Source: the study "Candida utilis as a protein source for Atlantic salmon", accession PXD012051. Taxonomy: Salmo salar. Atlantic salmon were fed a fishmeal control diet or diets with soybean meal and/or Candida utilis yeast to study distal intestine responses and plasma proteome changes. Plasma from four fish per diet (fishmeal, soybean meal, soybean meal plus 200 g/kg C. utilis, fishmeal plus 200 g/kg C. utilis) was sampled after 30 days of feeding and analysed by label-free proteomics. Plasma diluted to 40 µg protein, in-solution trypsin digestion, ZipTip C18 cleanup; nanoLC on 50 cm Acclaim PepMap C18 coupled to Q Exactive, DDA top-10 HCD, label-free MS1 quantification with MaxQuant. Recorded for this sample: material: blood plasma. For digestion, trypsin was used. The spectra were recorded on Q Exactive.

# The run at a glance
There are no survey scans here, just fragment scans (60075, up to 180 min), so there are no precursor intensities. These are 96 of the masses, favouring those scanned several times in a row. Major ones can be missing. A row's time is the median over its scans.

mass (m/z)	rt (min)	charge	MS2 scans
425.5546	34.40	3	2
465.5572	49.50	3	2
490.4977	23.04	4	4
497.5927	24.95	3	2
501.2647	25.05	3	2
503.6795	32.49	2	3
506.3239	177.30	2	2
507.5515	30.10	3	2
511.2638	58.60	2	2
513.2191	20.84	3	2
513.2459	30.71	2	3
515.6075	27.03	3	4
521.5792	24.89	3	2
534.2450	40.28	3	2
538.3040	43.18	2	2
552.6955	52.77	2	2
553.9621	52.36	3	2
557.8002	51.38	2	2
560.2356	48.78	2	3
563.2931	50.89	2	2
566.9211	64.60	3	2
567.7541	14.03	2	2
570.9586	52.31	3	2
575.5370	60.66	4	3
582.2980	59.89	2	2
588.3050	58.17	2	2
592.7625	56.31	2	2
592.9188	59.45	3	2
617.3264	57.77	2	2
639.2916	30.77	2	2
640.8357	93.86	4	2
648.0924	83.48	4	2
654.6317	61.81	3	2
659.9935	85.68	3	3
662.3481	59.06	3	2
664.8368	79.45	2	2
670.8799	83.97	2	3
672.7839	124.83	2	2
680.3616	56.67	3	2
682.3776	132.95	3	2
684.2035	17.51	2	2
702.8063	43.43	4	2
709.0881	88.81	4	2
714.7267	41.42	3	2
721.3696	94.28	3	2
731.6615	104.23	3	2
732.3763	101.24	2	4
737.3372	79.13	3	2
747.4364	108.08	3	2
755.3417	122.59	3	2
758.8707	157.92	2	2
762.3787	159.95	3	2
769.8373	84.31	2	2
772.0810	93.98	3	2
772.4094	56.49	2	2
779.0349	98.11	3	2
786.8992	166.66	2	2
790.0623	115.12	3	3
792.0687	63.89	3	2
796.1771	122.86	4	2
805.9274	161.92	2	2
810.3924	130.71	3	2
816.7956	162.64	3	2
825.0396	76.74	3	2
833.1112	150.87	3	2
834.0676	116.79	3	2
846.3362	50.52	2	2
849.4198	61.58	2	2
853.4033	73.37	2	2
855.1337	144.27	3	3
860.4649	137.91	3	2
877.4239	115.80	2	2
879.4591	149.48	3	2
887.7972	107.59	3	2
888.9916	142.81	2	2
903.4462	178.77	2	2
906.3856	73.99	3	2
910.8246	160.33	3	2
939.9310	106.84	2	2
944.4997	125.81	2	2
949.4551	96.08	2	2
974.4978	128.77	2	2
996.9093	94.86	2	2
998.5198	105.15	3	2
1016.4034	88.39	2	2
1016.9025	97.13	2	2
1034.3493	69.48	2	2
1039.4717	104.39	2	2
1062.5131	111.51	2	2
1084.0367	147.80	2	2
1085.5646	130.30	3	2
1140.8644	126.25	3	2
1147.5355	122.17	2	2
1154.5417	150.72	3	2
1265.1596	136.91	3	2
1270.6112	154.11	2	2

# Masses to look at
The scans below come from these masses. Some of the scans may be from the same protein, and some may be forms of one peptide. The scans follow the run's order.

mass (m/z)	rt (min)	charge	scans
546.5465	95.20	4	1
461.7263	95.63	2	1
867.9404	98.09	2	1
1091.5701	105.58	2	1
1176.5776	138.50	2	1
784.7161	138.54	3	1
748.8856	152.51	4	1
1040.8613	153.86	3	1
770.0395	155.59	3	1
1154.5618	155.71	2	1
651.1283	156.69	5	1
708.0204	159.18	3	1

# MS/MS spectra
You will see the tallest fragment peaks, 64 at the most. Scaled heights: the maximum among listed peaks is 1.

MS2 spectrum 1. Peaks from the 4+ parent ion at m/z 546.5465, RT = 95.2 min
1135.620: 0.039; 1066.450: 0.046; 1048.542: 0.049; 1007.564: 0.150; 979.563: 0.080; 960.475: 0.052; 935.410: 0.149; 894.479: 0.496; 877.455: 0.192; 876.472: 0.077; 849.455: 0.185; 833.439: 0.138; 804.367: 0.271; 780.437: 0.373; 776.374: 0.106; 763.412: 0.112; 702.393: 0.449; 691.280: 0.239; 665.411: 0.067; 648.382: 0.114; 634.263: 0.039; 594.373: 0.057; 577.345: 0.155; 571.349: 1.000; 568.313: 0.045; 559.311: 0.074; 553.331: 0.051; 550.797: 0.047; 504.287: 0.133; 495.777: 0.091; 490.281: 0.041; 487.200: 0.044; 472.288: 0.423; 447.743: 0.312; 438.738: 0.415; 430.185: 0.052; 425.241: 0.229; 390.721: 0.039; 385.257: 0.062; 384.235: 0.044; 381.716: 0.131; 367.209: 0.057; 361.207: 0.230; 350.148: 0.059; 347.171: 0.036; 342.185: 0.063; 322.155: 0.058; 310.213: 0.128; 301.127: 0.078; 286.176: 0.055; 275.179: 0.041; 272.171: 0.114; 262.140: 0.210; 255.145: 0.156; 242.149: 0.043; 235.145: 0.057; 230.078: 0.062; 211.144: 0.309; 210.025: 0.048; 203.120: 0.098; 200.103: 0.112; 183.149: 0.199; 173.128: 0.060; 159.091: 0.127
Assigned peaks:
262.140  y2 +DK
361.207  y3 +V
571.349  y5 +PL
286.176  y5(2+)
702.393  y6 +M
849.455  y7 +F
1048.542  y9 +AQ
384.235  b3 +QVR
594.373  b5 +PI
665.411  b6 +A
780.437  b7 +D
390.721  b7(2+)
894.479  b8 +N
447.743  b8(2+)
1007.564  b9 +L
504.287  b9(2+)
1135.620  b10 +Q
568.313  b10(2+)
553.331  y5-H2O
960.475  y8-NH3
367.209  b3-NH3
577.345  b5-NH3
648.382  b6-NH3
763.412  b7-NH3
381.716  b7-H2O(2+)
876.472  b8-H2O
877.455  b8-NH3
438.738  b8-H2O(2+)
495.777  b9-NH3(2+)
559.311  b10-H2O(2+)
979.563  a9
183.149  int. PI-CO
200.103  int. QA
211.144  int. PI
230.078  int. DN
242.149  int. LQ
310.213  int. PLV
342.185  int. MPL
347.171  int. AQF
425.241  int. PLVD
Proposed peptides:
1. QVRPIADNLQAQFMPLVDK: 99%
From: Type-4 ice-structuring protein LS-12 (AFP4, B5XDA4)
Likely also present: HYFGEGIMMVSIPR [z=3] - y2 272.171, b2 301.127, y3 385.257, y4 472.288, b5 634.263, b6 691.280, b7 804.367, y7 833.439, b8 935.410, b9 1066.450

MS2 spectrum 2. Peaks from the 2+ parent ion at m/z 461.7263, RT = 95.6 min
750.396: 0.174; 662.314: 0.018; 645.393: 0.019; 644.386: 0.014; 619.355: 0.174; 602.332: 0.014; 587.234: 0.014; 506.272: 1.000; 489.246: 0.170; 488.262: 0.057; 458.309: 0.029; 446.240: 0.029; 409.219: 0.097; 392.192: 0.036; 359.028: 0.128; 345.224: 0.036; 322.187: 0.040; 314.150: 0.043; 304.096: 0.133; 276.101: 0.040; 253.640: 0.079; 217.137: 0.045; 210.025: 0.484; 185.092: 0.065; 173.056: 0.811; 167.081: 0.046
Assigned peaks:
409.219  y3 +FSR
506.272  y4 +P
253.640  y4(2+)
619.355  y5 +I
304.096  b3 +MDG
392.192  y3-NH3
488.262  y4-H2O
489.246  y4-NH3
602.332  y5-NH3
276.101  a3
173.056  int. DG
Proposed peptides:
1. MDGIPFSR: 65%
2. other: 35%
From: Contactin-4-like isoform X1 (LOC106582845, A0A1S3P2R6), if the peptide is right

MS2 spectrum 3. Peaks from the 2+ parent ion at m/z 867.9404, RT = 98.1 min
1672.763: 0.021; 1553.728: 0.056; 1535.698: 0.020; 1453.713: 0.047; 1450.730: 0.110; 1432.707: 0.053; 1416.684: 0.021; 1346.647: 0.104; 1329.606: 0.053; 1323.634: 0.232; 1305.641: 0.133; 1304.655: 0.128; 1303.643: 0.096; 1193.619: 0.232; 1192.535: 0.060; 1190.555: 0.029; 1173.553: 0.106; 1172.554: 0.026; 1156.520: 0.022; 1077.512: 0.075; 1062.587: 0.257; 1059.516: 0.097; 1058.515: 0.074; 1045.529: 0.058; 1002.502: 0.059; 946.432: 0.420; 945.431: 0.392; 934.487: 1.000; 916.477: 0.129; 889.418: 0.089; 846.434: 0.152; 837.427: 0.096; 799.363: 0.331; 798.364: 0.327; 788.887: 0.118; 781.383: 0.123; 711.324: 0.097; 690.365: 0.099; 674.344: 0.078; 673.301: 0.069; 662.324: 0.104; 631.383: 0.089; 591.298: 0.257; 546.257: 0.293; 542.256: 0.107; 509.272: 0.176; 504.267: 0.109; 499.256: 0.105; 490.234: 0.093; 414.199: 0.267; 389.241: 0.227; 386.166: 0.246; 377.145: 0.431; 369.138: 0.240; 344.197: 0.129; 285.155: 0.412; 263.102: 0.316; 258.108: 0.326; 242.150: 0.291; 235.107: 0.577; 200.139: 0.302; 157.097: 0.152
Assigned peaks:
389.241  y3 +IEK
504.267  y4 +D
591.298  y5 +S
690.365  y6 +V
837.427  y7 +F
934.487  y8 +P
1062.587  y9 +K
1193.619  y10 +M
1450.730  y12 +EQ
157.097  b1 +(+43.01)-I
285.155  b2 +Q
414.199  b3 +E
542.256  b4 +Q
673.301  b5 +M
1045.529  b8 +KPF
1346.647  b11 +VSD
916.477  y8-H2O
1304.655  y11-NH3
1432.707  y12-H2O
781.383  y13-NH3(2+)
1329.606  b11-NH3
344.197  int. PFV
386.166  int. QEQ
546.257  int. PFVSD
Proposed peptides:
1. (+43.01)-IQEQMKPFVSDIEK: 90%
From: Type-4 ice-structuring protein LS-12 (AFP4, B5XDA4)

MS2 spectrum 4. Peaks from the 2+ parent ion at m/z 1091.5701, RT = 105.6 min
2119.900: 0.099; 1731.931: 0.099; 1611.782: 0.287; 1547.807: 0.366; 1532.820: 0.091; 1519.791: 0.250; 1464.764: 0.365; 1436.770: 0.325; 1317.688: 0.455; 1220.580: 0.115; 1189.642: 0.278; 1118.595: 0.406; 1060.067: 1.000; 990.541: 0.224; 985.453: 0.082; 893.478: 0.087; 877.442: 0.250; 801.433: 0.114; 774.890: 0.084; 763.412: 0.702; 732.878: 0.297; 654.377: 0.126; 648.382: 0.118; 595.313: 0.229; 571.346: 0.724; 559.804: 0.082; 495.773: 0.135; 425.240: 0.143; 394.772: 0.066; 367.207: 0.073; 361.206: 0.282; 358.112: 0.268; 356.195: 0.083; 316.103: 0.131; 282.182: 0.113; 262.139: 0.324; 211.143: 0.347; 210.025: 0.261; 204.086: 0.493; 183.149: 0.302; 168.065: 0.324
Relative to scan 1, the neutral mass is about 1.03 Da lighter. Recurring here: that scan's y2, y3 and y5.
Assigned peaks:
262.139  y2 +DK
361.206  y3 +V
571.346  y5 +PL
367.207  b3 +(-17.03)-QVR
648.382  b6 +PIA
763.412  b7 +D
877.442  b8 +N
990.541  b9 +L
495.773  b9(2+)
1118.595  b10 +Q
559.804  b10(2+)
1189.642  b11 +A
595.313  b11(2+)
1317.688  b12 +Q
1464.764  b13 +F
732.878  b13(2+)
1611.782  b14 +M(+15.99)
654.377  y6-CH4SO
1436.770  a13
183.149  int. PI-CO
211.143  int. PI
282.182  int. PIA
356.195  int. NLQ
425.240  int. PLVD
Proposed peptides:
1. (-17.03)-QVRPIADNLQAQFM(+15.99)PLVDK: 99%
From: Type-4 ice-structuring protein LS-12 (AFP4, B5XDA4)

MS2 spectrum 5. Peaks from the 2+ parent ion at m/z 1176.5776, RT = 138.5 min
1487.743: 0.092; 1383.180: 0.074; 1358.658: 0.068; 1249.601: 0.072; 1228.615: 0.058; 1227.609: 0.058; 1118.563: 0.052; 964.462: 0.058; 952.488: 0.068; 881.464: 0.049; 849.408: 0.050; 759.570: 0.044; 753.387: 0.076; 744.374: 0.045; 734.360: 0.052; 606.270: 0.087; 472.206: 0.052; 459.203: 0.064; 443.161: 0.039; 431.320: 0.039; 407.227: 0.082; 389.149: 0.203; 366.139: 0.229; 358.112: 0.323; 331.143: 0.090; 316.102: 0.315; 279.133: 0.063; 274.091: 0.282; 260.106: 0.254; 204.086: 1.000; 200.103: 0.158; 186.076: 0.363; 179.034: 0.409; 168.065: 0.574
Assigned peaks:
407.227  y3 +QLF
260.106  b2 +MQ
331.143  b3 +A
459.203  b4 +Q
606.270  b5 +F
734.360  b6 +K
1358.658  b12
964.462  b17-H2O(2+)
Proposed peptides:
1. MQAQFKPLADDLQAQMEQLF: 90%
From: Type-4 ice-structuring protein LS-12 (AFP4, B5XDA4)

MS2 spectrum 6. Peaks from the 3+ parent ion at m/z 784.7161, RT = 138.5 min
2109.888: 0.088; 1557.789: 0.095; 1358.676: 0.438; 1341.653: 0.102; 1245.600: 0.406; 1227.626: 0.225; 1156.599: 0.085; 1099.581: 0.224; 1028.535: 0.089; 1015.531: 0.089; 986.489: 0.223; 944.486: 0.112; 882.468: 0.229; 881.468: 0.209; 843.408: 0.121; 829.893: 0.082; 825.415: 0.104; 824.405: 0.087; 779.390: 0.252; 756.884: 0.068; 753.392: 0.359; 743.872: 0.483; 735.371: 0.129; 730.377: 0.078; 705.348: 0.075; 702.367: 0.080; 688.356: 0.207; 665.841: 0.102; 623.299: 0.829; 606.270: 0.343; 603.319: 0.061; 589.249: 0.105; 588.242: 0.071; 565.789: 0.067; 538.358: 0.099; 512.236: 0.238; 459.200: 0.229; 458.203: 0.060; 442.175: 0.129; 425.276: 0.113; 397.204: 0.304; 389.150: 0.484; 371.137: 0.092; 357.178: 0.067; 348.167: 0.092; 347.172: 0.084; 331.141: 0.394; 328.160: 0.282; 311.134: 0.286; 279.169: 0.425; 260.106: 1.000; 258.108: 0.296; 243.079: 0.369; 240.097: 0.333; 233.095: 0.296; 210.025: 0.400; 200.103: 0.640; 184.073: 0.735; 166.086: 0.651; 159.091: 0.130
Same neutral mass as scan 5, at another charge and at about the same time. The peaks in common include scan 5's b2, b3, b4, b5 and b12.
Assigned peaks:
166.086  y1 +F
279.169  y2 +L
260.106  b2 +MQ
331.141  b3 +A
459.200  b4 +Q
606.270  b5 +F
944.486  b8 +KPL
1015.531  b9 +A
565.789  b10(2+) +D
1245.600  b11 +D
623.299  b11(2+)
1358.676  b12 +L
743.872  b13(2+) +Q
1557.789  b14 +A
779.390  b14(2+)
843.408  b15(2+) +Q
243.079  b2-NH3
442.175  b4-NH3
589.249  b5-NH3
1341.653  b12-NH3
200.103  int. QA
240.097  int. EQ-H2O
258.108  int. EQ
328.160  int. QAQ
347.172  int. AQF
357.178  int. DLQ
371.137  int. QME-H2O
389.150  int. QME
397.204  int. PLAD
512.236  int. PLADD
Proposed peptides:
1. MQAQFKPLADDLQAQMEQLF: 99%
From: Type-4 ice-structuring protein LS-12 (AFP4, B5XDA4)

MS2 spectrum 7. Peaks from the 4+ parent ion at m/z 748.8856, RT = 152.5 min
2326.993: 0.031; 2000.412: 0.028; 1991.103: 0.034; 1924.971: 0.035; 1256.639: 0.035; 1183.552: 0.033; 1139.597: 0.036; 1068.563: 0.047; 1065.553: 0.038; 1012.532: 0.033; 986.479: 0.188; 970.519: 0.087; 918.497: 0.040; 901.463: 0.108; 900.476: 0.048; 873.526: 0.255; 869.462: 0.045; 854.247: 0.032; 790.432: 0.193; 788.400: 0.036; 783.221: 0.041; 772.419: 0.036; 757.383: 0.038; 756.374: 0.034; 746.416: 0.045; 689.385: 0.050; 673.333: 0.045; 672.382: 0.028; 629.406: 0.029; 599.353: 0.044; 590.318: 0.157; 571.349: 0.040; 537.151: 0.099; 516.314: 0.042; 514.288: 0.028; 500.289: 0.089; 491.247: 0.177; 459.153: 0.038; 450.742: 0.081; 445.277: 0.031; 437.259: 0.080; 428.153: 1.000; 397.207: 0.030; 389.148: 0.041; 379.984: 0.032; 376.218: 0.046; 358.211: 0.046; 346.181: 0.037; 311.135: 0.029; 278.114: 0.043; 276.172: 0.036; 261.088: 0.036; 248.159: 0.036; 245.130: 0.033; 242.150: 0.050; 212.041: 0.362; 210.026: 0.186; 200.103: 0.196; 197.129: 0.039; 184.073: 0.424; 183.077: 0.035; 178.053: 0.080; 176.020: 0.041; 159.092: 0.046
Assigned peaks:
248.159  y2 +TK
376.218  y3 +Q
491.247  y4 +D
590.318  y5 +V
689.385  y6 +V
790.432  y7 +T
918.497  y8 +Q
1065.553  y9 +F
200.103  b2 +AQ
986.479  b9
358.211  y3-H2O
772.419  y7-H2O
900.476  y8-H2O
901.463  y8-NH3
450.742  y8-H2O(2+)
183.077  b2-NH3
389.148  int. QME
397.207  int. PLAD
Proposed peptides:
1. AQFKPLADDLQAQMEQLFQTVVDQTK: 90%
From: Type-4 ice-structuring protein LS-12 (AFP4, B5XDA4)

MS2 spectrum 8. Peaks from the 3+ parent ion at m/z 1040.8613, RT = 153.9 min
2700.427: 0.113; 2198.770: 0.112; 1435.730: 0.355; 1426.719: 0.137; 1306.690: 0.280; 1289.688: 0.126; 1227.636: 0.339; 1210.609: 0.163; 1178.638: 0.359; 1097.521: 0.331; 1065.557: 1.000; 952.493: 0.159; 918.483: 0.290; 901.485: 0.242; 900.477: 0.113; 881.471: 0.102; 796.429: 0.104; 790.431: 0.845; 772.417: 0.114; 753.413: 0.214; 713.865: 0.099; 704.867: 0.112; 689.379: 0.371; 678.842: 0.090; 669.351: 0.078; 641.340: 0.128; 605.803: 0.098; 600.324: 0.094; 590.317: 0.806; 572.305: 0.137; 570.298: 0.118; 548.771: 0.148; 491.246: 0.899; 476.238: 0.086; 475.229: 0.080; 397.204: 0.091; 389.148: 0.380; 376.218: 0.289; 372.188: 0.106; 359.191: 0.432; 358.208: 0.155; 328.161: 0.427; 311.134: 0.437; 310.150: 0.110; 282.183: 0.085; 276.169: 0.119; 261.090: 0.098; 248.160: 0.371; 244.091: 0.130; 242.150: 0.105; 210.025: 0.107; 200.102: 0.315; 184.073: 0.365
Compared with scan 7, the neutral mass is about 128.05 Da heavier. Shared peaks include scan 7's y2, y3, y4, y5, y6, y7, y8 and y9. Shifted by that mass: scan 7's b2 to 328.161 (b3 here).
Assigned peaks:
248.160  y2 +TK
376.218  y3 +Q
491.246  y4 +D
590.317  y5 +V
689.379  y6 +V
790.431  y7 +T
918.483  y8 +Q
1065.557  y9 +F
1178.638  y10 +L
1306.690  y11 +Q
1435.730  y12 +E
200.102  b2 +QA
328.161  b3 +Q
475.229  b4 +F
1227.636  b11
1426.719  b13 +QA
713.865  b13(2+)
358.208  y3-H2O
359.191  y3-NH3
572.305  y5-H2O
772.417  y7-H2O
900.477  y8-H2O
1289.688  y11-NH3
310.150  b3-H2O
311.134  b3-NH3
796.429  b7-NH3
1097.521  b10-NH3
548.771  b10-H2O(2+)
1210.609  b11-NH3
605.803  b11-NH3(2+)
669.351  b12-H2O(2+)
704.867  b13-H2O(2+)
242.150  int. LQ
244.091  int. DQ
261.090  int. ME
276.169  int. FK
282.183  int. PLA
389.148  int. QME
397.204  int. PLAD
Proposed peptides:
1. QAQFKPLADDLQAQMEQLFQTVVDQTK: 99%
From: Type-4 ice-structuring protein LS-12 (AFP4, B5XDA4)

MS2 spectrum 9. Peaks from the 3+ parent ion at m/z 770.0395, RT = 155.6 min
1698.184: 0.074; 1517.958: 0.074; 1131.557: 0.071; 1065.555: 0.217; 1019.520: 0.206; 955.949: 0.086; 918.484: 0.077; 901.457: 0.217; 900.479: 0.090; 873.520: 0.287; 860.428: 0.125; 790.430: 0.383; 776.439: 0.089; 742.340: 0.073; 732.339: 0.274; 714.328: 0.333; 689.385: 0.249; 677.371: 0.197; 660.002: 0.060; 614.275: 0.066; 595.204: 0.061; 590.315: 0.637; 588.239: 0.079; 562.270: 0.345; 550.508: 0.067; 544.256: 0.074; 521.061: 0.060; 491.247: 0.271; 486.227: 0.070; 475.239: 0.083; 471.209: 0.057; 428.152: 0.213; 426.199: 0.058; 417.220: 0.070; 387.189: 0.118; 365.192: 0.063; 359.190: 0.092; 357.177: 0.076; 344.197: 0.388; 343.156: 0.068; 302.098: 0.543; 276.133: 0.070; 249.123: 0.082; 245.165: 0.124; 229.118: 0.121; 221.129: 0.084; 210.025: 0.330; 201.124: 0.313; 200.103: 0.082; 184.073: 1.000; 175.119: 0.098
Compared with scan 7, the neutral mass is about 684.42 Da lighter. The peaks in common include scan 7's y4, y5, y6, y7, y8 and y9.
Assigned peaks:
491.247  y4
590.315  y5 +V
689.385  y6 +V
790.430  y7 +T
918.484  y8 +Q
1065.555  y9 +F
302.098  b3 +ADD
614.275  b6 +LQA
742.340  b7 +Q
359.190  y3-NH3
900.479  y8-H2O
901.457  y8-NH3
357.177  int. DLQ
Proposed peptides:
1. ADDLQAQMEQLFQTVVDQTK: 90%
From: Type-4 ice-structuring protein LS-12 (AFP4, B5XDA4)

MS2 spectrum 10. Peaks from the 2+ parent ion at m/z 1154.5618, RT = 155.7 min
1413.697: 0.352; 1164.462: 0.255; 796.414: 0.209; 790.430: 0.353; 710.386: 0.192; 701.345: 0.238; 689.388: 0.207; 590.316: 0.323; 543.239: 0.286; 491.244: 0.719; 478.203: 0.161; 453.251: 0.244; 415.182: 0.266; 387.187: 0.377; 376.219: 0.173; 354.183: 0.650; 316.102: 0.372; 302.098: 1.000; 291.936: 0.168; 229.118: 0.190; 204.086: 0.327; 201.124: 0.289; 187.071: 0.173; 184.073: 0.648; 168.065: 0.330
Same neutral mass as scan 9, at another charge and at about the same time. The peaks in common include that scan's b3, y4, y5, y6 and y7.
Assigned peaks:
376.219  y3 +QTK
491.244  y4 +D
590.316  y5 +V
689.388  y6 +V
790.430  y7 +T
187.071  b2 +AD
302.098  b3 +D
415.182  b4 +L
543.239  b5 +Q
387.187  a4
201.124  int. TV
229.118  int. DL
Proposed peptides:
1. ADDLQAQMEQLFQTVVDQTK: 90%
From: Type-4 ice-structuring protein LS-12 (AFP4, B5XDA4)

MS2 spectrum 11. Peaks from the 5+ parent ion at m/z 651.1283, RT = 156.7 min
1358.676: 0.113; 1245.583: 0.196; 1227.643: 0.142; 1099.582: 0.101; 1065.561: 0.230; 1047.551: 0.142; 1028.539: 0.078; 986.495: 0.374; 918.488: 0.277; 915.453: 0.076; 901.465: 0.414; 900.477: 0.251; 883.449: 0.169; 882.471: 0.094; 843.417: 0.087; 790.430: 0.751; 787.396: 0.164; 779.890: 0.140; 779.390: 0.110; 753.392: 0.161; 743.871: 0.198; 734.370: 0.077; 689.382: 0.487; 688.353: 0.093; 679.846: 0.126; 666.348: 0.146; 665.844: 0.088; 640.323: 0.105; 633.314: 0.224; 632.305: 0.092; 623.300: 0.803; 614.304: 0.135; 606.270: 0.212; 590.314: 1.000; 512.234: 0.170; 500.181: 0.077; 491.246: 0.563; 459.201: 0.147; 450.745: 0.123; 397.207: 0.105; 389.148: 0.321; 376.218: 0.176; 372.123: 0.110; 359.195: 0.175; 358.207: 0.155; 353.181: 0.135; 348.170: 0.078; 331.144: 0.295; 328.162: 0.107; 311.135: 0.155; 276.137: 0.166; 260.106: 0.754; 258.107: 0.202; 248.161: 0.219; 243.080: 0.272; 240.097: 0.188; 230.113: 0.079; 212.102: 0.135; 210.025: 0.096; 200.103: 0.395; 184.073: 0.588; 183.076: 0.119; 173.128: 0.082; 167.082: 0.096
Relative to scan 8, the neutral mass is about 131.04 Da heavier. The peaks in common include that scan's y2, y3, y4, y5, y6, y7, y8 and y9. Shifted by that mass, divided by the ion's charge: that scan's b2 to 331.144 (b3 here), b3 to 459.201 (b4 here), b4 to 606.270 (b5 here), b11 to 1358.676 (b12 here), b13(2+) to 779.390 (b14(2+) here).
Assigned peaks:
248.161  y2 +TK
376.218  y3 +Q
491.246  y4 +D
590.314  y5 +V
689.382  y6 +V
790.430  y7 +T
918.488  y8 +Q
1065.561  y9 +F
883.449  y15(2+)
260.106  b2 +MQ
331.144  b3 +A
459.201  b4 +Q
606.270  b5 +F
734.370  b6 +K
1245.583  b11
623.300  b11(2+)
1358.676  b12 +L
679.846  b12(2+)
743.871  b13(2+) +Q
779.390  b14(2+) +A
843.417  b15(2+) +Q
358.207  y3-H2O
359.195  y3-NH3
900.477  y8-H2O
901.465  y8-NH3
450.745  y8-H2O(2+)
1047.551  y9-H2O
243.080  b2-NH3
200.103  int. QA
212.102  int. QT-H2O
230.113  int. QT
240.097  int. EQ-H2O
258.107  int. EQ
276.137  int. QF
328.162  int. QAQ
389.148  int. QME
397.207  int. PLAD
512.234  int. PLADD
779.890  b14(2+) 13C
Proposed peptides:
1. MQAQFKPLADDLQAQMEQLFQTVVDQTK: 99%
From: Type-4 ice-structuring protein LS-12 (AFP4, B5XDA4)

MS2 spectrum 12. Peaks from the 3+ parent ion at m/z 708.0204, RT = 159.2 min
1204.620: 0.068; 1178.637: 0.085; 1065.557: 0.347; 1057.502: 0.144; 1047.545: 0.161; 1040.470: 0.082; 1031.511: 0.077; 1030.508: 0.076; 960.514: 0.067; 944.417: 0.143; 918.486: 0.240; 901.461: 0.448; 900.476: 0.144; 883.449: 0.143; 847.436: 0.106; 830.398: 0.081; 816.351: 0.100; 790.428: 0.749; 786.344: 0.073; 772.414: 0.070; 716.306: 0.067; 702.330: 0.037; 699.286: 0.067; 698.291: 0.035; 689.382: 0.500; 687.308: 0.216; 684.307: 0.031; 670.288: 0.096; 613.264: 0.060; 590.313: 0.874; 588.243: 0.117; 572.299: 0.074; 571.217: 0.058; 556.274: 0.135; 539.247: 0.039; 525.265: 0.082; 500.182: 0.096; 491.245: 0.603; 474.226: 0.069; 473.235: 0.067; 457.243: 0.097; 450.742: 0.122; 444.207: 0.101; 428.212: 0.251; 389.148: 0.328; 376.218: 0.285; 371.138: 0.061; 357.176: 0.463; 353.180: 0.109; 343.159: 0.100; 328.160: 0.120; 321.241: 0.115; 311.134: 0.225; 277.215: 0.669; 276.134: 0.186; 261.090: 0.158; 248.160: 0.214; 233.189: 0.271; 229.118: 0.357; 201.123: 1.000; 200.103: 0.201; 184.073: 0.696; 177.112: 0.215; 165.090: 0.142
Compared with scan 9, this peptide measures about 186.06 Da lighter. Shared peaks include that scan's y4, y5, y6, y7, y8 and y9. Shifted by that mass: that scan's b6 to 428.212 (b4 here), b7 to 556.274 (b5 here).
Assigned peaks:
248.160  y2 +TK
376.218  y3 +Q
491.245  y4 +D
590.313  y5 +V
689.382  y6 +V
790.428  y7 +T
918.486  y8 +Q
1065.557  y9 +F
1178.637  y10 +L
883.449  y15(2+)
229.118  b2 +DL
357.176  b3 +Q
428.212  b4 +A
556.274  b5 +Q
687.308  b6 +M
816.351  b7 +E
944.417  b8 +Q
1057.502  b9 +L
473.235  y4-H2O
572.299  y5-H2O
772.414  y7-H2O
900.476  y8-H2O
901.461  y8-NH3
450.742  y8-H2O(2+)
1047.545  y9-H2O
539.247  b5-NH3
670.288  b6-NH3
1040.470  b9-NH3
201.123  a2
200.103  int. QA
261.090  int. ME
276.134  int. FQ
328.160  int. QAQ
343.159  int. VDQ
371.138  int. QME-H2O
389.148  int. QME
444.207  int. VDQT
Proposed peptides:
1. DLQAQMEQLFQTVVDQTK: 99%
From: Type-4 ice-structuring protein LS-12 (AFP4, B5XDA4)

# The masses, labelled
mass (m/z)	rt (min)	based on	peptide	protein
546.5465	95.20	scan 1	QVRPIADNLQAQFMPLVDK	AFP4
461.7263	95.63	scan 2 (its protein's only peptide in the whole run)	MDGIPFSR (uncertain)	Contactin-4-like isoform X1 (A0A1S3P2R6), if the peptide is right (rests on one peptide)
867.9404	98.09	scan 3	(+43.01)-IQEQMKPFVSDIEK	AFP4
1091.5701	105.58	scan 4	(-17.03)-QVRPIADNLQAQFM(+15.99)PLVDK	AFP4
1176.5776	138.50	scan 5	MQAQFKPLADDLQAQMEQLF	AFP4
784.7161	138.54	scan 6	MQAQFKPLADDLQAQMEQLF	AFP4
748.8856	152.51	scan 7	AQFKPLADDLQAQMEQLFQTVVDQTK	AFP4
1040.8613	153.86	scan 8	QAQFKPLADDLQAQMEQLFQTVVDQTK	AFP4
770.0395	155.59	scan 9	ADDLQAQMEQLFQTVVDQTK	AFP4
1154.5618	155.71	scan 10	ADDLQAQMEQLFQTVVDQTK	AFP4
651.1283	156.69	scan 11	MQAQFKPLADDLQAQMEQLFQTVVDQTK	AFP4
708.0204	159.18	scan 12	DLQAQMEQLFQTVVDQTK	AFP4

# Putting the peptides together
- Scans 1, 3, 4, 5, 6, 7, 8, 9, 10, 11 and 12: 8 peptides of Type-4 ice-structuring protein LS-12 (AFP4, B5XDA4). These scans cover residues 79-139 of its 145 residues.